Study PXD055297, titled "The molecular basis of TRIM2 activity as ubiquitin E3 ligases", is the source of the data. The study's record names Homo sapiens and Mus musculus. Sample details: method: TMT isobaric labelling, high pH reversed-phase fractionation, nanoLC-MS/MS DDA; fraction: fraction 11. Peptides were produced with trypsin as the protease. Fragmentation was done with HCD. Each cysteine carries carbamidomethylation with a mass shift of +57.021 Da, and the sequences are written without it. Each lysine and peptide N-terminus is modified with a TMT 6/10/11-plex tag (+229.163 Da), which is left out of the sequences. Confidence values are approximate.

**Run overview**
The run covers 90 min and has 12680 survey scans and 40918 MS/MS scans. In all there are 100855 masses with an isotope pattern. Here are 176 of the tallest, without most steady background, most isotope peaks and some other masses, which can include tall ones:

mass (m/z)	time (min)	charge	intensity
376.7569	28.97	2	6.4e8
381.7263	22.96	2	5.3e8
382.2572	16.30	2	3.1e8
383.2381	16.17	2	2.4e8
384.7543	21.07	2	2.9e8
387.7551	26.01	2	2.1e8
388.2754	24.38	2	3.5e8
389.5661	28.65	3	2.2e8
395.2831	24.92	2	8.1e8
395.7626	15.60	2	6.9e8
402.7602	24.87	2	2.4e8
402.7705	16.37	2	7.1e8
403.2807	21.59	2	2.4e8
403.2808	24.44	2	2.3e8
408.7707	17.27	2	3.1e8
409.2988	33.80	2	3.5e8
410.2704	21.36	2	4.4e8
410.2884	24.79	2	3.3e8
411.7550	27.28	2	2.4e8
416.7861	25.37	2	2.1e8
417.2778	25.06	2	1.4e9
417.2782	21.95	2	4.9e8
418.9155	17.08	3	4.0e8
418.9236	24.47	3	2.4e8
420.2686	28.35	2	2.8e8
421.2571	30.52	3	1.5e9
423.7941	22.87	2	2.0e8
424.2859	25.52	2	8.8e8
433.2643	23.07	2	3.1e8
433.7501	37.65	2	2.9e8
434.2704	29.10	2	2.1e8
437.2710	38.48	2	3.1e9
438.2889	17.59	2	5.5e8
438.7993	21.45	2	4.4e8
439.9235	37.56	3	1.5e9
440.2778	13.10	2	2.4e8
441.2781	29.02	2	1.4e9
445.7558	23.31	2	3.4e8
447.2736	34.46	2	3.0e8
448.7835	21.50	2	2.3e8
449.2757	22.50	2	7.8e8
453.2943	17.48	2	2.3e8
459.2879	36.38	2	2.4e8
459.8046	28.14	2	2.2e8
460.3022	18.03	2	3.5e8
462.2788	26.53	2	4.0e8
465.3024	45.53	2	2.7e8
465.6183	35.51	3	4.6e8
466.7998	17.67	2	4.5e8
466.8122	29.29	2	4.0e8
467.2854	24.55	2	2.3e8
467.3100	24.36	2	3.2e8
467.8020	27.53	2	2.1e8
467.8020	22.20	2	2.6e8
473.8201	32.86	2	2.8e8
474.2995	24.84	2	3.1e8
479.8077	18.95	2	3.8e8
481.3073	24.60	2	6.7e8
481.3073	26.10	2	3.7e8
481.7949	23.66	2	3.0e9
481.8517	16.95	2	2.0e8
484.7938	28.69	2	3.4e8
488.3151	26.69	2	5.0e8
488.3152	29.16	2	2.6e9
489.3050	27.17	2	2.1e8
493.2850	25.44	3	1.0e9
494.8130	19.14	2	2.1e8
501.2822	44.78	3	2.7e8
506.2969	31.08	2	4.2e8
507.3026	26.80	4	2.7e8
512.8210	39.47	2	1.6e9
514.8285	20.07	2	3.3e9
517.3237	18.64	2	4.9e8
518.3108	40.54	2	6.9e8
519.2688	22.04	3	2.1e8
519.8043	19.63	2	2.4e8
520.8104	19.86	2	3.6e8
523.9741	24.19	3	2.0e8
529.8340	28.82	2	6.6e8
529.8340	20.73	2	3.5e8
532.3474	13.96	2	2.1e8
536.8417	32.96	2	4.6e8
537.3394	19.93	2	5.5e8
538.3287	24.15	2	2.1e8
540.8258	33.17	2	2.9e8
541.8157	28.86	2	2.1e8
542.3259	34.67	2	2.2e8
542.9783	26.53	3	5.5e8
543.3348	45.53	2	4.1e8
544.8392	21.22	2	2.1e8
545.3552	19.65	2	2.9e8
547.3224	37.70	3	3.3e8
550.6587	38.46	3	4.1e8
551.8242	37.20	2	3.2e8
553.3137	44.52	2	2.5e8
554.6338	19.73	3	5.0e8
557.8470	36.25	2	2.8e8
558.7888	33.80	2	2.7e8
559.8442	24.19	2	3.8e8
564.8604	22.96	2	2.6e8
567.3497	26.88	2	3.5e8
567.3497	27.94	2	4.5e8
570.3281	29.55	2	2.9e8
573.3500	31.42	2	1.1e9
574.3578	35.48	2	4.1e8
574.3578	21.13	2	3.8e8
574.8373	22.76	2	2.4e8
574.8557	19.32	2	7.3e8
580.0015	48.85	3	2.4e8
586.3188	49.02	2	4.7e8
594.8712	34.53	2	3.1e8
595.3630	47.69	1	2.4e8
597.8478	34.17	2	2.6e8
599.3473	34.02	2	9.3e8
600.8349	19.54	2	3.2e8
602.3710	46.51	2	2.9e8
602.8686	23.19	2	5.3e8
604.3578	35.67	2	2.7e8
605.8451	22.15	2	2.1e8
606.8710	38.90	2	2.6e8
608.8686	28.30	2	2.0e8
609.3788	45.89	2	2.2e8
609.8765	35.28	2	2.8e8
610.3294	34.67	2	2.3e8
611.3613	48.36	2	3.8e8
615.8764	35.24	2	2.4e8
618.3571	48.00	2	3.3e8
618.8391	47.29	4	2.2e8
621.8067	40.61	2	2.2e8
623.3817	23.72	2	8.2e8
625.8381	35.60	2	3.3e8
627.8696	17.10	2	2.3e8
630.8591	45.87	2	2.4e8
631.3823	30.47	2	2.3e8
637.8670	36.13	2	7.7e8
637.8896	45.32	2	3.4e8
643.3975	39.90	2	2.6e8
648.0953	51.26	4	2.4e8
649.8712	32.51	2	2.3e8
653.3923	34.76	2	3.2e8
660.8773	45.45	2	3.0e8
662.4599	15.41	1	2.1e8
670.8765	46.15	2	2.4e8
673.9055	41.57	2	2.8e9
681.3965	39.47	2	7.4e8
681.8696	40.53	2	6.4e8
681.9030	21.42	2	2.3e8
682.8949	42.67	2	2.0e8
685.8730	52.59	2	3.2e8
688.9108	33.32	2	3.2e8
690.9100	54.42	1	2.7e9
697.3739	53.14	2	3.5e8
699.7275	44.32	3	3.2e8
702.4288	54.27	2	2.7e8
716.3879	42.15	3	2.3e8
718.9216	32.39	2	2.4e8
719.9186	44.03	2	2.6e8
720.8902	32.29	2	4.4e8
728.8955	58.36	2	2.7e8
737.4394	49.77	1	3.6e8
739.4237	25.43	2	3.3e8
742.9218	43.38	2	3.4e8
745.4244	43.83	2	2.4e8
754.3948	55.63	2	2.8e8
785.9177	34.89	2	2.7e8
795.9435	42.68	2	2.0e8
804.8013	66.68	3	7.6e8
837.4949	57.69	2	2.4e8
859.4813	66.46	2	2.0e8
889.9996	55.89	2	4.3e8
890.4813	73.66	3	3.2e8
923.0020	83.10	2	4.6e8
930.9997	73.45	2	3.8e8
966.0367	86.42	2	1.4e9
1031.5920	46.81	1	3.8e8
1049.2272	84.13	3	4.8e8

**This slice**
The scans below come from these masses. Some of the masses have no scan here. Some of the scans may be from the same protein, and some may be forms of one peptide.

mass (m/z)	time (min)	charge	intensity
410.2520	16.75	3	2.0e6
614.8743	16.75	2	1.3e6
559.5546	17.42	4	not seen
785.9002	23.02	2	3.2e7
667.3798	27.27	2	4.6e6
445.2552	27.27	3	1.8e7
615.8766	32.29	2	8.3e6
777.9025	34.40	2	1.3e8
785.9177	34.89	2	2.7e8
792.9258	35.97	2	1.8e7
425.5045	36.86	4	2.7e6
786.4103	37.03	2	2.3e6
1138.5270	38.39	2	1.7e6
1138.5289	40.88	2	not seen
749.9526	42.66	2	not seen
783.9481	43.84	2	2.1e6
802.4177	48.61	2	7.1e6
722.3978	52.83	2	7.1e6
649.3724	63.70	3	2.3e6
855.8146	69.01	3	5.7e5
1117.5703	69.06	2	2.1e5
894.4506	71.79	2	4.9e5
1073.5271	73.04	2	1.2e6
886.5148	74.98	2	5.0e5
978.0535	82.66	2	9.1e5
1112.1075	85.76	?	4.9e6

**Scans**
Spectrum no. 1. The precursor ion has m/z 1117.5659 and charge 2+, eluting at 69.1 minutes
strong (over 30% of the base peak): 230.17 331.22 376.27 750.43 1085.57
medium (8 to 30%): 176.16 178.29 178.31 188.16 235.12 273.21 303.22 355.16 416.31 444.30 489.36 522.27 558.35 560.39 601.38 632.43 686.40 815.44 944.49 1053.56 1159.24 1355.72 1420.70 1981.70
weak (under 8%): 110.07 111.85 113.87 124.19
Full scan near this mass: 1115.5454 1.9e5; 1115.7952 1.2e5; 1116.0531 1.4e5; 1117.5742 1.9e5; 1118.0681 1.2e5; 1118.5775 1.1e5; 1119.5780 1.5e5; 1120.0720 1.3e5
Hits:
1) TINAGEELTFDYQM[Oxidation]K (0.90)
From: Histone-lysine N-methyltransferase SUV39H2 (Suv39h2, Q9EQQ0)
Ion assignments:
tag ion	230.17
y1	376.27
p-CH4SO 2+	1085.57
b1	331.22
y4-CH4SO	750.43
b7	944.49
b11	1420.70
b6	815.44
b2	444.30
a1	303.22
b5	686.40
b3	558.35
a2	416.31

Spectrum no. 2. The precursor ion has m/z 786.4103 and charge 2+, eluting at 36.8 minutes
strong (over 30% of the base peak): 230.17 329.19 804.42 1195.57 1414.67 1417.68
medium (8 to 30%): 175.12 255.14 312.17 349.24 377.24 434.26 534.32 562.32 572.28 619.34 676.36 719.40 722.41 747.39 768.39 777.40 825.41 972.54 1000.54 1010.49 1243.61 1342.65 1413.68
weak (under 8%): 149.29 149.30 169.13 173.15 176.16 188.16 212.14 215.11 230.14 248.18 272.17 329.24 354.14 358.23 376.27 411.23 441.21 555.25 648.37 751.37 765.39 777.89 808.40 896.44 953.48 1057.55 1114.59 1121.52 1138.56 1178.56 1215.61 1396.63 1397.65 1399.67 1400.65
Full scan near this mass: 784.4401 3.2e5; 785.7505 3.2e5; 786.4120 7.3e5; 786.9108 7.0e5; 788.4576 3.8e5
Hits:
1) FGQGGAGPVGGQ[Deamidated]GPR (0.99)
From: Splicing factor, proline- and glutamine-rich (Sfpq, Q8VIJ6)
Ion assignments:
tag ion	230.17
y3	329.19
b7	804.42
y14	1195.57
y12	1010.49
y3-NH3	312.17
b2	434.26
a1	349.24
b1	377.24
b5	676.36
b6	747.39
y2-NH3	255.14
b3	562.32
y9	825.41
a6	719.40
a9	972.54
y6	572.28
b12	1243.61
b9	1000.54
y1	175.12
a3	534.32
y8	768.39
p-H2O 2+	777.40
b4	619.34
b10	1057.55
y6-NH3	555.25
y2	272.17
p-NH3 2+	777.89
y11	953.48
y10	896.44
b11	1114.59
y13-NH3	1121.52
y13	1138.56
y8-NH3	751.37
a5	648.37
y9-NH3	808.40
y4-NH3	441.21
y14-NH3	1178.56

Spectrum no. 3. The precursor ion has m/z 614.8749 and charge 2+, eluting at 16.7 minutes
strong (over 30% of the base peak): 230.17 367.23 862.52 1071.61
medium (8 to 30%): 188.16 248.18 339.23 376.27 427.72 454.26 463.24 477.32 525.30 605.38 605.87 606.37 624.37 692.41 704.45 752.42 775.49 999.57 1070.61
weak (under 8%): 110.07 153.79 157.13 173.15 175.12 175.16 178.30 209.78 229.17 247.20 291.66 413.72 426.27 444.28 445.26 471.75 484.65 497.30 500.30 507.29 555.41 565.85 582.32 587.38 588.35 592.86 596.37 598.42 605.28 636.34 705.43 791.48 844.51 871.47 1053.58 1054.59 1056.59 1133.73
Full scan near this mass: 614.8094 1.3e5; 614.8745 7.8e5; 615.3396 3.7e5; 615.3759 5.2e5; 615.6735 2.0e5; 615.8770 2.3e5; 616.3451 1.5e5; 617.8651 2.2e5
Hits:
1) HSAVQTK (0.99)
From: Tyrosine-protein phosphatase non-receptor type 12 (Ptpn12, P35831)
Ion assignments:
tag ion	230.17
y6	862.52
b1	367.23
y2	477.32
y3	605.38
b3	525.30
y1	376.27
b2	454.26
b4	624.37
a1	339.23
y4	704.45
y5	775.49
p-H2O 2+ 13C	606.37
b5	752.42
p-H2O 2+	605.87
y3-NH3	588.35
immonium H	110.07
b3-H2O	507.29
a3	497.30
a2	426.27
a4	596.37
y6-H2O	844.51

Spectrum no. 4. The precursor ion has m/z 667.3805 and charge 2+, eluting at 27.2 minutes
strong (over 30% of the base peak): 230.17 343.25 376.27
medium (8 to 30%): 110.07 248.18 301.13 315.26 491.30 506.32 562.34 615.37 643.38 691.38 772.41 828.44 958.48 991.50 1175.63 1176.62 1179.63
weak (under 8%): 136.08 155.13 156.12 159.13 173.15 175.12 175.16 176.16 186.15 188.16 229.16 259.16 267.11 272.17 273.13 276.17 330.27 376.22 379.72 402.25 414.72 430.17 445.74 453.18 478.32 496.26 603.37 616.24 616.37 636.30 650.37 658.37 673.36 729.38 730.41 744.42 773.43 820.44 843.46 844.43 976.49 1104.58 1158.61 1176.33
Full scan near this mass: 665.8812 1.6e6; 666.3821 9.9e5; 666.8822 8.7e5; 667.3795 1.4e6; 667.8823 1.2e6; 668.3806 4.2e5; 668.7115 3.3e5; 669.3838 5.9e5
Hits:
1) LYHEADK (0.99)
From: TIP41-like protein (Tiprl, Q8BH58)
Ion assignments:
tag ion	230.17
y1	376.27
b1	343.25
b2	506.32
y3	562.34
y4	691.38
a1	315.26
y5	828.44
y6	991.50
b6	958.48
b3	643.38
b4	772.41
y2	491.30
immonium H	110.07
internal YH	301.13
a2	478.32
p-H2O 2+	658.37
b5	843.46
internal HE	267.11
y5 2+	414.72
internal YHE	430.17
immonium Y	136.08
a4	744.42
internal YH-CO	273.13

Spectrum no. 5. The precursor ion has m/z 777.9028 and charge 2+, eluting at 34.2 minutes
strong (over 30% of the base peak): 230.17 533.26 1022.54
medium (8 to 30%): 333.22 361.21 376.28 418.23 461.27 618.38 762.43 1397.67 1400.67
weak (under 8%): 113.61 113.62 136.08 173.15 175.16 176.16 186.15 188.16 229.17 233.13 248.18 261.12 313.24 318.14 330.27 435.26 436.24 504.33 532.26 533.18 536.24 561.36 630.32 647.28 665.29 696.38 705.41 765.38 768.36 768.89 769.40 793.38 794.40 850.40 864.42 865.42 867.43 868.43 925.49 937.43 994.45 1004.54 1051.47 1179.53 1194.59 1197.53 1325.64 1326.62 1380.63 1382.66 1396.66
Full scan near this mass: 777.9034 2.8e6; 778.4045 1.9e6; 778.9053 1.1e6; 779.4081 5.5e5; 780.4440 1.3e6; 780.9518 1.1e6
Hits:
1) MGDPYGSGGQK (0.99)
From: Splicing factor, proline- and glutamine-rich (Sfpq, Q8VIJ6)
Ion assignments:
b3	533.26
tag ion	230.17
y8	1022.54
y6	762.43
y1	376.28
b1	361.21
y4	618.38
a1	333.22
b2	418.23
y5	705.41
y3	561.36
y7	925.49
b5	793.38
a5	765.38
y10	1194.59
b6	850.40
y8-H2O	1004.54
y2	504.33
b10	1179.53
b7	937.43
internal PY-CO	233.13
b4	630.32
p-NH3 2+	769.40
b8	994.45
b9	1051.47
internal PY	261.12
p-H2O 2+	768.89
internal PYG	318.14
immonium Y	136.08

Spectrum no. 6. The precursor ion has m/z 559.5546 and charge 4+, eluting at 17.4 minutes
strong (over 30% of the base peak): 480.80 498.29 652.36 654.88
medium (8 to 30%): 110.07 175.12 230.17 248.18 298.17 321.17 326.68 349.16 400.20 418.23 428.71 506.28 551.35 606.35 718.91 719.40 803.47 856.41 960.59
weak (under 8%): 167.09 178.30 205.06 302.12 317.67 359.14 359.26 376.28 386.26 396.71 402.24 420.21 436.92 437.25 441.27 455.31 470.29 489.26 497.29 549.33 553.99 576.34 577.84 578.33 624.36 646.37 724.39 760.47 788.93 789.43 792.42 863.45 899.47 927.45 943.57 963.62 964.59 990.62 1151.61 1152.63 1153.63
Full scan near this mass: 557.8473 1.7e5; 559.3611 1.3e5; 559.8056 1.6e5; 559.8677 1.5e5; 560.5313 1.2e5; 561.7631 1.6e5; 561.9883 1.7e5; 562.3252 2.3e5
Hits:
1) PGGGPGM[Oxidation]GAPGGHPKPPHR (0.99)
From: Splicing factor, proline- and glutamine-rich (Sfpq, Q8VIJ6)
Ion assignments:
y10 2+	654.88
b6	652.36
b4	498.29
y6 2+	480.80
y6	960.59
y4	506.28
tag ion	230.17
internal PGGH	349.16
y1	175.12
y9 2+	606.35
internal PGGHPK	803.47
y12 2+ 13C	719.40
immonium H	110.07
y12 2+	718.91
b8	856.41
y13 2+	792.42
b3	441.27
internal PK	455.31
y10-NH3 2+	646.37
a4	470.29
y4-NH3	489.26
a6	624.36
internal GM[Oxidation]	205.06
y7 2+	549.33
b9	927.45
y10 3+	436.92
internal PGM[Oxidation]	302.12
y6-NH3	943.57
y8 2+	577.84
b9-CH4SO	863.45

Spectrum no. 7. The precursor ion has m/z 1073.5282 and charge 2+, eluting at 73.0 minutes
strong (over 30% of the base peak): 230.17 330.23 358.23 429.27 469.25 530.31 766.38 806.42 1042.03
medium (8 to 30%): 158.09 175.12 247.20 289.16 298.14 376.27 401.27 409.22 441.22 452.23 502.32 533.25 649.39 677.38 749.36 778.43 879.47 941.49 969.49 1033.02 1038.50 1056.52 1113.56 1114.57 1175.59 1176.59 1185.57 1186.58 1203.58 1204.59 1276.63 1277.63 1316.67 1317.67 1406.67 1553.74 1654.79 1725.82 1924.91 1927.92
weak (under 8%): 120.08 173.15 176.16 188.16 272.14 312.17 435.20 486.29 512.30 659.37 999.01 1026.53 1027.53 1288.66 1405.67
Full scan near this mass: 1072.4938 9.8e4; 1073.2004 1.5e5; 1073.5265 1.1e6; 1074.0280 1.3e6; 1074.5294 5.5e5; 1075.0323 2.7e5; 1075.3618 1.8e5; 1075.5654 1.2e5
Hits:
1) QATFEYSFIPAEPM[Oxidation]GGR (0.95)
2) QATFEYSFIPAEP[Oxidation]MGGR (0.05)
The site of the modification is ambiguous.
From: Translocon-associated protein subunit alpha (Ssr1, Q9CY50)
Ion assignments for the leading candidate:
tag ion	230.17
y5-CH4SO	469.25
b1	358.23
y8-CH4SO	766.38
b5	806.42
b2	429.27
a1	330.23
b3	530.31
b7	1056.52
b6	969.49
b4	677.38
b8-H2O 13C	1186.58
y3	289.16
b9	1316.67
y1	175.12
b8	1203.58
b8-H2O	1185.57
a2	401.27
y12-CH4SO	1276.63
a4	649.39
y11-CH4SO 13C	1114.57
y5	533.25
b7-H2O	1038.50
a8 13C	1176.59
y11-CH4SO	1113.56
a5	778.43
a3	502.32
internal PAE	298.14
a8	1175.59
y9-CH4SO	879.47
y1-NH3	158.09
a6	941.49
y10-CH4SO 13C	1027.53
immonium F	120.08
y13-CH4SO	1405.67
y3-NH3	272.14
y10-CH4SO	1026.53
b3-H2O	512.30
b4-H2O	659.37

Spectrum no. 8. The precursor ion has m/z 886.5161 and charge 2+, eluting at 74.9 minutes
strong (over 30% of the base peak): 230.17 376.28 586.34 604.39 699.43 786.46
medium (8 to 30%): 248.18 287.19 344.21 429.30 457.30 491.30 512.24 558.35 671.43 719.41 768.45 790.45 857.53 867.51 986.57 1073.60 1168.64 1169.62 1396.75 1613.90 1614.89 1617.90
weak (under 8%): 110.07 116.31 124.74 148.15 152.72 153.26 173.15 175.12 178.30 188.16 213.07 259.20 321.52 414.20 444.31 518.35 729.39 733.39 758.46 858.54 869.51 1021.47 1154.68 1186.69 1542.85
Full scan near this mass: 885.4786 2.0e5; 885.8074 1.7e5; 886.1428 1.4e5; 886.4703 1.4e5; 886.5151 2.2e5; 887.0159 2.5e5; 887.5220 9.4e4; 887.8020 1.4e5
Hits:
1) GGLEISVPADLDK (0.99)
From: Utrophin (Utrn, E9Q6R7)
Ion assignments:
y1	376.28
b6	786.46
tag ion	230.17
b4	586.34
y3	604.39
b5	699.43
y8	1073.60
b6-H2O	768.45
b7-H2O	867.51
b2	344.21
b10	1168.64
b3	457.30
a3	429.30
b12	1396.75
a4	558.35
y7	986.57
a5	671.43
y2	491.30
y4	719.41
internal PADLD	512.24
y5	790.45
b1	287.19
y9	1186.69
a6	758.46
a1	259.20

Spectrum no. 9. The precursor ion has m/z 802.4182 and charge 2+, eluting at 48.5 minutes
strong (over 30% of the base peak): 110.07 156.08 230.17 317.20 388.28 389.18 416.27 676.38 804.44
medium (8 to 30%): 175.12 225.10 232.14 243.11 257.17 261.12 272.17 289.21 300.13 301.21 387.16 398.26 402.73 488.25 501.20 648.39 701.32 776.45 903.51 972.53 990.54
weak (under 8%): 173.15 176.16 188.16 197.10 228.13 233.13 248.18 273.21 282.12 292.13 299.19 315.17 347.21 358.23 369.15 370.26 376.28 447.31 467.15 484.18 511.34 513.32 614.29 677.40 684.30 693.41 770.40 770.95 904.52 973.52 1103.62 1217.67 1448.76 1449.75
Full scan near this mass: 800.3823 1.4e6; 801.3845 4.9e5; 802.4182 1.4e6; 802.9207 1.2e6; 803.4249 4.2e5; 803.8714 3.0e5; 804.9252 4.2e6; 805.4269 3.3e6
Hits: unknown

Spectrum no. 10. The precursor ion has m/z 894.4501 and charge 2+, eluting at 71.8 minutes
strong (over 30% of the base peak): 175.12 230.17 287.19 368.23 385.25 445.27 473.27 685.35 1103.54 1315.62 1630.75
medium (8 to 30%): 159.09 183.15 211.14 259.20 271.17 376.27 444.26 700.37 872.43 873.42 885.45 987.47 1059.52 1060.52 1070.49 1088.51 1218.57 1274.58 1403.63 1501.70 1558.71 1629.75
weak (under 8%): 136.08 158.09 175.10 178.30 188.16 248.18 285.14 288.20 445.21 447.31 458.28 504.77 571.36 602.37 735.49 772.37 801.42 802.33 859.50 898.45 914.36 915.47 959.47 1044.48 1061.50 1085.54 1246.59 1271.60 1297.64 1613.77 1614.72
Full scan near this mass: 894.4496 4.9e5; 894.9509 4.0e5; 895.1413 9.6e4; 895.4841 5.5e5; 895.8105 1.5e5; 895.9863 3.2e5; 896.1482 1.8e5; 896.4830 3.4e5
Hits:
1) GWPDSTNTWEPLR (0.99)
From: Histone-lysine N-methyltransferase SUV39H2 (Suv39h2, Q9EQQ0)
Ion assignments:
b1	287.19
a2	445.27
y11	1315.62
tag ion	230.17
y3	385.25
y9	1103.54
b2	473.27
y1	175.12
b4	685.35
y3-NH3	368.23
a1	259.20
b10	1403.63
immonium W	159.09
b8	1088.51
internal PL-CO	183.15
y10	1218.57
b8-H2O	1070.49
y2-NH3	271.17
b6	873.42
y5	700.37
internal PL	211.14
b9	1274.58
b7	987.47
a8	1060.52
y12	1501.70
y6	801.42
b12	1613.77
b5	772.37
y1-NH3	158.09
a7	959.47

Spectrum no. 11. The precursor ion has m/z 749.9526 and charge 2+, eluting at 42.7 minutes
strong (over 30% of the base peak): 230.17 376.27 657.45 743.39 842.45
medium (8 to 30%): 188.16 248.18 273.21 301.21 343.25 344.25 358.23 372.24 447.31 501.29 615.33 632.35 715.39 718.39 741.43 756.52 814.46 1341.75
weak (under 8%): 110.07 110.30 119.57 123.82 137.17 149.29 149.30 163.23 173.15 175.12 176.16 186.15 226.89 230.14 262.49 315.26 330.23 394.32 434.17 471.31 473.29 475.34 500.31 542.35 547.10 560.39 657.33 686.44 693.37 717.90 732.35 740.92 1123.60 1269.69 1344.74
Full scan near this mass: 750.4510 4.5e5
Hits:
1) AAENQVPLAK (0.99)
From: Cadherin-2 (Cdh2, P15116)
Ion assignments:
tag ion	230.17
y4	657.45
b5	743.39
b6	842.45
y1	376.27
b3	501.29
y2	447.31
a5	715.39
b1	301.21
b4	615.33
a1	273.21
b2	372.24
a6	814.46
y5	756.52
p-NH3 2+	741.43
a2	344.25
a3	473.29

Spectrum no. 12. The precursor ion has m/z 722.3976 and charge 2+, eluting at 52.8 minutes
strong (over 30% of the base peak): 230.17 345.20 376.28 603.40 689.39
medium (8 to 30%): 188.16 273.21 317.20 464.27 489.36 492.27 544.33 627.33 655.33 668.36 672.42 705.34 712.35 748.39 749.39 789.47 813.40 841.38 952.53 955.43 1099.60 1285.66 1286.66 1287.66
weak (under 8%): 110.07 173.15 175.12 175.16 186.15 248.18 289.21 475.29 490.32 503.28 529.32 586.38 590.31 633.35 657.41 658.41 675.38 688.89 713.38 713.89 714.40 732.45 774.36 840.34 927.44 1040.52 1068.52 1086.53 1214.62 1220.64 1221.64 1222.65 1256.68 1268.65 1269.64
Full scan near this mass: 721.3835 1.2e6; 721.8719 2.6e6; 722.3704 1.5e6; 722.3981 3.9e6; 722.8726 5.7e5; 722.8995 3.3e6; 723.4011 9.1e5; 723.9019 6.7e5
Hits:
1) DFYGENIK (0.99)
From: Aldehyde dehydrogenase family 3 member A2 (Aldh3a2, P47740)
Ion assignments:
tag ion	230.17
y1	376.28
b1	345.20
y3	603.40
b2	492.27
b6	955.43
a2	464.27
y5	789.47
b3	655.33
a1	317.20
y2	489.36
a3	627.33
b4	712.35
y7	1099.60
y6	952.53
b7	1068.52
p-NH3 2+	713.89
a6	927.44
y4	732.45
a7	1040.52
y3-NH3	586.38

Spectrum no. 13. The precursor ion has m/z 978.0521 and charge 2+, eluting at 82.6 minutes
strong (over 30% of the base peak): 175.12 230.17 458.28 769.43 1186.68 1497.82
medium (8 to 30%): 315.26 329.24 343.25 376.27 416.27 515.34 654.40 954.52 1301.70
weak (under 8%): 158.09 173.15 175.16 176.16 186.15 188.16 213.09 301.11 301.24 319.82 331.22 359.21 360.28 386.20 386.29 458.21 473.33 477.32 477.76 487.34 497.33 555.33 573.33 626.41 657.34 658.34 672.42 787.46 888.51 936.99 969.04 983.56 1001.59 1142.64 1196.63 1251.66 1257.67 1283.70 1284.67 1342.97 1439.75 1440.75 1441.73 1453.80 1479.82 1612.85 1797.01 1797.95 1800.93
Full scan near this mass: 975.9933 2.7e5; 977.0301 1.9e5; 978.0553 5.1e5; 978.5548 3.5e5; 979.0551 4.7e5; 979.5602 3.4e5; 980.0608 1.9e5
Hits:
1) IDPVN[Deamidated]GQITTIAVLDR (0.99)
From: Cadherin-2 (Cdh2, P15116)
Ion assignments:
b2	458.28
tag ion	230.17
y11	1186.68
y14	1497.82
y1	175.12
b5	769.43
y12	1301.70
b1	343.25
a1	315.26
b4	654.40
b7	954.52
b3	555.33
y8	888.51
y3-NH3	386.20
b12	1453.80
y9	1001.59
internal N[Deamidated]GQ	301.11
y14-H2O	1479.82
y5	573.33
p-H2O 2+	969.04
y7	787.46
b10-H2O	1251.66
y15	1612.85
y12-NH3	1284.67
y1-NH3	158.09
y12-H2O	1283.70
internal DP	213.09

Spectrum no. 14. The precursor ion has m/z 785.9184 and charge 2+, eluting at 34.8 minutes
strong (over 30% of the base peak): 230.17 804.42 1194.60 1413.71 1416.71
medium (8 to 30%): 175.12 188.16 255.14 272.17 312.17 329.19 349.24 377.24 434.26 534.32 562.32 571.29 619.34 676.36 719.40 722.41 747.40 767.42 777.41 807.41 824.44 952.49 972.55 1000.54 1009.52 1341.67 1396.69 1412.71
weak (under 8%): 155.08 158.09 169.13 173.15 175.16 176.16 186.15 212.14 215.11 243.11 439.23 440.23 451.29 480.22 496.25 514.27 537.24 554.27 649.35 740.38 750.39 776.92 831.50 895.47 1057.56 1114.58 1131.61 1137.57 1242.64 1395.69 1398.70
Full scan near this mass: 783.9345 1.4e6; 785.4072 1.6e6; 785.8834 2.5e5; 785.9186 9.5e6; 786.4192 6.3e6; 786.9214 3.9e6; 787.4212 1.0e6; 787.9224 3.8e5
Against scan 2, this peptide measures about 0.98 Da lighter. Recurring here: that scan's b6, b7, b9, b10, b11, y1, y2 and y3. Shifted by that mass: scan 2's b12 to 1242.64, y6 to 571.29, y8 to 767.42, y9 to 824.44, y10 to 895.47.
Hits:
1) FGQGGAGPVGGQGPR (0.99)
From: Splicing factor, proline- and glutamine-rich (Sfpq, Q8VIJ6)
Ion assignments:
tag ion	230.17
b7	804.42
y14	1194.60
b1	377.24
a1	349.24
y3-NH3	312.17
y12	1009.52
y2-NH3	255.14
b6	747.40
b3	562.32
b2	434.26
b5	676.36
y9	824.44
a3	534.32
a6	719.40
y6	571.29
p-NH3 2+	777.41
a9	972.55
y1	175.12
b9	1000.54
b4	619.34
y3	329.19
y11	952.49
y8	767.42
y2	272.17
y9-NH3	807.41
y10	895.47
y13	1137.57
p-H2O 2+	776.92
b10	1057.56
b12	1242.64
internal PVGGQ	439.23
b11	1114.58
y6-NH3	554.27
y1-NH3	158.09
y4-NH3	440.23
y5	514.27
y8-NH3	750.39
internal PVGGQG	496.25
internal GQG	243.11
internal GP	155.08

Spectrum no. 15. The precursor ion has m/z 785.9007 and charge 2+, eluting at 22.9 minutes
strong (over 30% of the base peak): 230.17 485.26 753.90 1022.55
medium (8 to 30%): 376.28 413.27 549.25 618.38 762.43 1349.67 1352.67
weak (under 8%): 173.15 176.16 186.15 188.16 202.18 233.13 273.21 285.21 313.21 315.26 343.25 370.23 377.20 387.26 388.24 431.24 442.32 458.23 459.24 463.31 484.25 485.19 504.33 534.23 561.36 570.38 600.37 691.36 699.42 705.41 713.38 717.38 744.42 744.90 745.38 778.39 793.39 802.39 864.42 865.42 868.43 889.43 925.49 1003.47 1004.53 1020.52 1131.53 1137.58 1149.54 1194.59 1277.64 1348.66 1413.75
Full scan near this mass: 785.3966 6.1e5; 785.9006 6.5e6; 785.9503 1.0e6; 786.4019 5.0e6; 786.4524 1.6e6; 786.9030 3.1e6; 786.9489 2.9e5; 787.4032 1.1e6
Relative to scan 5, the neutral mass is about 16.00 Da heavier. Recurring here: scan 5's y2, y3, y4, y5, y6, y7, y8 and y10. Shifted by that mass: that scan's b1 to 377.20, b3 to 549.25.
Hits:
1) M[Oxidation]GDPYGSGGQK (0.99)
From: Splicing factor, proline- and glutamine-rich (Sfpq, Q8VIJ6)
Ion assignments:
b3-CH4SO	485.26
p-CH4SO 2+	753.90
y8	1022.55
tag ion	230.17
y1	376.28
y6	762.43
y4	618.38
b3	549.25
y5	705.41
y3	561.36
y7	925.49
b2-CH4SO	370.23
y10	1194.59
y2	504.33
y6-H2O	744.42
y8-H2O	1004.53
b6-CH4SO	802.39
b1	377.20
y4-H2O	600.37
b10-CH4SO	1131.53
b9-CH4SO	1003.47
b7-CH4SO	889.43
y9	1137.58

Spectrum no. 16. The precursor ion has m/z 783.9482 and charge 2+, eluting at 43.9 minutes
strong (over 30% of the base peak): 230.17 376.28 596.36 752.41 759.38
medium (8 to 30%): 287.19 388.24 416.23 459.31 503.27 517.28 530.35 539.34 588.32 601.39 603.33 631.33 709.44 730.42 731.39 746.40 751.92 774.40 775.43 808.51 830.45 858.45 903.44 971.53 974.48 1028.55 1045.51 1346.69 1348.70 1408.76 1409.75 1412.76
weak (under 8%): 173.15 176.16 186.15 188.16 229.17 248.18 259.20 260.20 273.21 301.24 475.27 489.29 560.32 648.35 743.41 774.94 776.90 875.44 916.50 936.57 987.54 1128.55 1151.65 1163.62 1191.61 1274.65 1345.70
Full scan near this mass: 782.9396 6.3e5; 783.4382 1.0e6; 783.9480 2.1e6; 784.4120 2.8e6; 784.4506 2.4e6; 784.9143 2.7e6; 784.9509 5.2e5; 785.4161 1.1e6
Hits:
1) GESQQVLGYK (0.99)
From: Utrophin (Utrn, E9Q6R7)
Ion assignments:
tag ion	230.17
b5	759.38
y1	376.28
y3	596.36
b6	858.45
y4	709.44
b4	631.33
a2	388.24
b2	416.23
b7	971.53
b3	503.27
a5	731.39
b1	287.19
y5	808.51
y2	539.34
a6	830.45
b8	1028.55
a4	603.33
p-NH3 2+	775.43
a3	475.27
b9	1191.61
a1	259.20
y6	936.57
p-H2O 2+	774.94
a9	1163.62
y8	1151.65

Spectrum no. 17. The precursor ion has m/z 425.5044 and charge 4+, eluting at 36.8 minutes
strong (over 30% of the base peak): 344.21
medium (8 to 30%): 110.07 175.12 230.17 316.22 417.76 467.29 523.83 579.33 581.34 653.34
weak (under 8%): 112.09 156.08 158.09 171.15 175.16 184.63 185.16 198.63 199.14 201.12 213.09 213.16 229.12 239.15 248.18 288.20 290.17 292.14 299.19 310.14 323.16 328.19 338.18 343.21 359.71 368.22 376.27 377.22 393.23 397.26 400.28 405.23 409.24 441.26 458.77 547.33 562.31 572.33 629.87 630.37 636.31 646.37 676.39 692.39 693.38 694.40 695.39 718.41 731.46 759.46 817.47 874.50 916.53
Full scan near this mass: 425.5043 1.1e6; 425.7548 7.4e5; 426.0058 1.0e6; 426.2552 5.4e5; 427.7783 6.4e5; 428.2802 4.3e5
Hits:
1) NPPDIVVRPGHIR (0.99)
From: Myelin protein zero-like protein 1 (Mpzl1, Q3TEW6)
Ion assignments:
b1	344.21
tag ion	230.17
y1	175.12
y5	579.33
y8 2+	467.29
b4	653.34
y9 2+	523.83
y10 2+	581.34
a1	316.22
y7 2+	417.76
immonium H	110.07
y11 2+ 13C	630.37
internal DI-CO	201.12
y7-NH3	817.47
b2	441.26
y6-NH3	718.41
y11 2+	629.87
internal PPD	310.14
internal PD	213.09
internal DI	229.12
y1-NH3	158.09
internal IV-CO	185.16
y5-NH3	562.31
internal PGH	292.14
internal VV-CO	171.15
y6 2+	368.22
y5 2+	290.17
y8-NH3 2+	458.77
y2	288.20
internal PGHI	405.23
internal DIV	328.19
y6-NH3 2+	359.71
b4-NH3	636.31
internal IV	213.16
y7-NH3 2+	409.24
internal VV	199.14
immonium R-NH3	112.09

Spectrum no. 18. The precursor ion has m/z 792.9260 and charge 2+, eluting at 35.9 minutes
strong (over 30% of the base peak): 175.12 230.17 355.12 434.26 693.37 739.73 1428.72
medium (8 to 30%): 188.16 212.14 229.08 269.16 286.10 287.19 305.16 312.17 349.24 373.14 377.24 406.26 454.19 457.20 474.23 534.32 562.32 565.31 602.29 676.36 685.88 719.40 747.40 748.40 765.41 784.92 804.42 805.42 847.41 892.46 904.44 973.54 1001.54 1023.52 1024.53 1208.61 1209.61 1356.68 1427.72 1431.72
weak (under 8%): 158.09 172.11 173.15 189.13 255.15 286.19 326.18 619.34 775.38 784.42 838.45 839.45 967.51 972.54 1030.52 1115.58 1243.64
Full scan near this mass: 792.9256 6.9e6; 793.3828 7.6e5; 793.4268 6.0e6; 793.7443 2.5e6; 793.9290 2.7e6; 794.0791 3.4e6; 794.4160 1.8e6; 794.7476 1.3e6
Compared with scan 14, this peptide measures about 14.02 Da heavier. The peaks in common include scan 14's b1, b2, b3, b4, b5, b6 and b7. Shifted by that mass: that scan's y1 to 189.13, y2 to 286.19, y9 to 838.45, y12 to 1023.52, y14 to 1208.61.
Hits:
1) FGQGGAGPVGGQGPR[Methyl] (0.70)
From: Splicing factor, proline- and glutamine-rich (Sfpq, Q8VIJ6), if the peptide is right
Ion assignments:
tag ion	230.17
b2	434.26
b1	377.24
b7	804.42
a1	349.24
a2	406.26
b3	562.32
b5	676.36
b6	747.40
y10-NH3	892.46
a3	534.32
y2-NH3	269.16
a6	719.40
y12	1023.52
y14	1208.61
y1-NH3	172.11
b4	619.34
y3-NH3	326.18
y9	838.45
y1	189.13
y2	286.19

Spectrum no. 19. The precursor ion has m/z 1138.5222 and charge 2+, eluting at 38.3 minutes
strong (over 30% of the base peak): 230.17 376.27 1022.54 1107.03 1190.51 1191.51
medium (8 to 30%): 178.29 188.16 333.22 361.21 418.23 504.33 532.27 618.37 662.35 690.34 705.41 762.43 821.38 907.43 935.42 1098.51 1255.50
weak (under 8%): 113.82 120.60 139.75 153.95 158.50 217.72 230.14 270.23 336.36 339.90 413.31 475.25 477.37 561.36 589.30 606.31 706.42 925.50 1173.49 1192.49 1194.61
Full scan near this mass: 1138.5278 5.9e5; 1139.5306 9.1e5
Compared with scan 15, the neutral mass is about 705.24 Da heavier. Recurring here: scan 15's y2, y3, y4, y5, y6, y7, y8 and y10.
Hits:
1) MGGGGTMNM[Oxidation]GDPYGSGGQK (0.90)
From: Splicing factor, proline- and glutamine-rich (Sfpq, Q8VIJ6)
Ion assignments:
tag ion	230.17
y8	1022.54
b11-CH4SO 13C	1191.51
b11-CH4SO	1190.51
y1	376.27
y6	762.43
b1	361.21
y4	618.37
b8	935.42
a1	333.22
b2	418.23
y5	705.41
b6	690.34
a8	907.43
y2	504.33
a6	662.35
b7	821.38
b4	532.27
b3	475.25
y7	925.50
y3	561.36
y10	1194.61
b5	589.30

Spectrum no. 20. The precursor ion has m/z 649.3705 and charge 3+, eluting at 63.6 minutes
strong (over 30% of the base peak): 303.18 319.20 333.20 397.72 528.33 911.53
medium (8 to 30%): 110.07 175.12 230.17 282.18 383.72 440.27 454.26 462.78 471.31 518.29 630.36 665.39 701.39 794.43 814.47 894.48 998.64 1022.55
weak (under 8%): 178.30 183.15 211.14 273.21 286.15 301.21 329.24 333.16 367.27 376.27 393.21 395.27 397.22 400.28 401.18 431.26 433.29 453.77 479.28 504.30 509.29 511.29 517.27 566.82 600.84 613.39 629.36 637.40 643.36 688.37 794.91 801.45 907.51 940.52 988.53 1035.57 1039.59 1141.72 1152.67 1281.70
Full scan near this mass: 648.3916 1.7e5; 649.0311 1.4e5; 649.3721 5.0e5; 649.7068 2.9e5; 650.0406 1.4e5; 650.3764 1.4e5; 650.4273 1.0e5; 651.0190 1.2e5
Hits:
1) VAAGHELQPLAIVDQR (0.99)
From: Gap junction alpha-1 protein (Gja1, P23242)
Ion assignments:
b6 2+	397.72
y2	303.18
b5 2+	333.20
y8	911.53
b4	528.33
b7 2+	454.26
b8 2+	518.29
immonium H	110.07
tag ion	230.17
y6	701.39
b6	794.43
b5	665.39
y5	630.36
y1	175.12
internal PLA	282.18
y9-NH3	1022.55
b3	471.31
y7	814.47
internal PL-CO	183.15
a5	637.40
b7	907.51
y2-NH3	286.15
b2	400.28
y9	1039.59
internal PLAI	395.27
b8-H2O 2+	509.29
y4	517.27
y10	1152.67
internal PL	211.14
b1	329.24
p-H2O 3+	643.36
b8	1035.57
y3-NH3	401.18
y9-H2O 2+	511.29
b9 2+	566.82

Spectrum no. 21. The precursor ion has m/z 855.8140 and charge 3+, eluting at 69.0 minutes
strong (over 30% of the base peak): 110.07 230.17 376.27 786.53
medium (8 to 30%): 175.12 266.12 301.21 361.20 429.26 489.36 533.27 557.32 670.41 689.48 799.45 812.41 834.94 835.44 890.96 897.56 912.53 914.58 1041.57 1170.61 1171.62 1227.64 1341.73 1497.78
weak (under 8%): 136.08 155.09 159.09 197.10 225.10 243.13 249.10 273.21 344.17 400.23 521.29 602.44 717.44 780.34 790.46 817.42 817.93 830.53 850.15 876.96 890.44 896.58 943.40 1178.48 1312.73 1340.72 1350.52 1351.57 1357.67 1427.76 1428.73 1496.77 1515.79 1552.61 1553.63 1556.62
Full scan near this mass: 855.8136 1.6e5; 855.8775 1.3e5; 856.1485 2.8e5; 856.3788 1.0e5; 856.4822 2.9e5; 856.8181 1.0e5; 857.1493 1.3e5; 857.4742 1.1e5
Hits:
1) AQQLELEEGLSSHQPSLIK (0.99)
From: Utrophin (Utrn, E9Q6R7)
Ion assignments:
y5	786.53
y1	376.27
tag ion	230.17
immonium H	110.07
b5	799.45
y2	489.36
b9	1227.64
y6-NH3	897.56
b7	1041.57
b4	670.41
internal HQ	266.12
b3	557.32
b6	912.53
b8 13C	1171.62
b2	429.26
b12-H2O 13C	1497.78
b10 13C	1341.73
y4	689.48
b8	1170.61
b1	301.21
y6	914.58
b11	1427.76
b12-H2O	1496.77
internal LE	243.13
internal SH	225.10
b13-H2O 2+ 13C	817.93
b10	1340.72
a1	273.21
a10	1312.73
y3	602.44
internal SH-CO	197.10
b13-H2O 2+	817.42
y6-H2O	896.58

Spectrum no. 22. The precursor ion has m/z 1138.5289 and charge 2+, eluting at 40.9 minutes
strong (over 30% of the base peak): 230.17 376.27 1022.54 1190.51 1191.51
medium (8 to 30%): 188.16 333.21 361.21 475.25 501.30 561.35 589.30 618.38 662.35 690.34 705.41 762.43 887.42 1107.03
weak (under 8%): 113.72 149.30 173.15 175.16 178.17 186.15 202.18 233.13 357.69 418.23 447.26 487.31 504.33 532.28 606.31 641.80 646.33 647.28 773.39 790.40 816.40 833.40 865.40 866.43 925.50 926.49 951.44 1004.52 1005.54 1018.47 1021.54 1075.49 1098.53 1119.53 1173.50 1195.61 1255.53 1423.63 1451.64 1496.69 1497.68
Same precursor as scan 19, but 3 min later. The peaks in common include scan 19's y1, y2, y3, y4, y5, y6, y7 and y8.
Hits:
1) MGGGGTMNM[Oxidation]GDPYGSGGQK (0.55)
2) MGGGGTM[Oxidation]NMGDPYGSGGQK (0.40)
The site of the modification is ambiguous.
From: Splicing factor, proline- and glutamine-rich (Sfpq, Q8VIJ6)
Ion assignments for the leading candidate:
tag ion	230.17
y8	1022.54
b11-CH4SO 13C	1191.51
b11-CH4SO	1190.51
y1	376.27
y6	762.43
y4	618.38
b1	361.21
y5	705.41
a6	662.35
a1	333.21
b6	690.34
b3	475.25
y3	561.35
b5	589.30
b4	532.28
y2	504.33
b2	418.23
b10-CH4SO	1075.49
a3	447.26
y7	925.50
y2-NH3	487.31

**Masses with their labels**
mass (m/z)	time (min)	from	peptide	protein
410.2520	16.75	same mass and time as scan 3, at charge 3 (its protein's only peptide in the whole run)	HSAVQTK	Ptpn12 (rests on one peptide)
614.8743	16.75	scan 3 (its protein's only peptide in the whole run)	HSAVQTK	Ptpn12 (rests on one peptide)
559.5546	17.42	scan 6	PGGGPGM[Oxidation]GAPGGHPKPPHR	Sfpq
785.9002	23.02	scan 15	M[Oxidation]GDPYGSGGQK	Sfpq
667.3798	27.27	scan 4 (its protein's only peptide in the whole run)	LYHEADK	Tiprl (rests on one peptide)
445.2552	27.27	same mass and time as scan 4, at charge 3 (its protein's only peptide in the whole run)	LYHEADK	Tiprl (rests on one peptide)
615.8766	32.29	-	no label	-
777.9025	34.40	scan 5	MGDPYGSGGQK	Sfpq
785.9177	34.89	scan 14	FGQGGAGPVGGQGPR	Sfpq
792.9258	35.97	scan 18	FGQGGAGPVGGQGPR[Methyl] (uncertain)	Sfpq, if the peptide is right
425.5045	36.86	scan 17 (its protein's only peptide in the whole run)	NPPDIVVRPGHIR	Mpzl1 (rests on one peptide)
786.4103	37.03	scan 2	FGQGGAGPVGGQ[Deamidated]GPR	Sfpq
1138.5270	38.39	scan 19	MGGGGTMNM[Oxidation]GDPYGSGGQK	Sfpq
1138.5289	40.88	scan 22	MGGGGTMNM[Oxidation]GDPYGSGGQK (site uncertain)	Sfpq
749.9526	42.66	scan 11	AAENQVPLAK	Cdh2
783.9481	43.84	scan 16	GESQQVLGYK	Utrn
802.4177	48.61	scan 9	no label	-
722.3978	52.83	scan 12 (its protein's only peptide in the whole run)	DFYGENIK	Aldh3a2 (rests on one peptide)
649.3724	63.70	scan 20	VAAGHELQPLAIVDQR	Gja1
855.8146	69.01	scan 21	AQQLELEEGLSSHQPSLIK	Utrn
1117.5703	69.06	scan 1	TINAGEELTFDYQM[Oxidation]K	Suv39h2
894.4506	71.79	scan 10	GWPDSTNTWEPLR	Suv39h2
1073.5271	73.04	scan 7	QATFEYSFIPAEPM[Oxidation]GGR (site uncertain)	Ssr1
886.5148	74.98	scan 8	GGLEISVPADLDK	Utrn
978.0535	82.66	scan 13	IDPVN[Deamidated]GQITTIAVLDR	Cdh2
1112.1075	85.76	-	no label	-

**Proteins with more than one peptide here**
- Scans 1 and 10: 2 peptides of Histone-lysine N-methyltransferase SUV39H2 (Suv39h2, Q9EQQ0). These scans cover residues 141-153 and 428-442 of its 477 residues.
- Scans 2, 5, 6, 14, 15, 19 and 22: 4 peptides of Splicing factor, proline- and glutamine-rich (Sfpq, Q8VIJ6). These scans cover residues 210-228, 604-622 and 659-673 of its 699 residues. Scan 18 may belong here too.
- Scans 8, 16 and 21: 3 peptides of Utrophin (Utrn, E9Q6R7). These scans cover residues 2016-2034, 2081-2090 and 2219-2231 of its 3430 residues.
- Scans 11 and 13: 2 peptides of Cadherin-2 (Cdh2, P15116). These scans cover residues 463-472 and 546-561 of its 906 residues.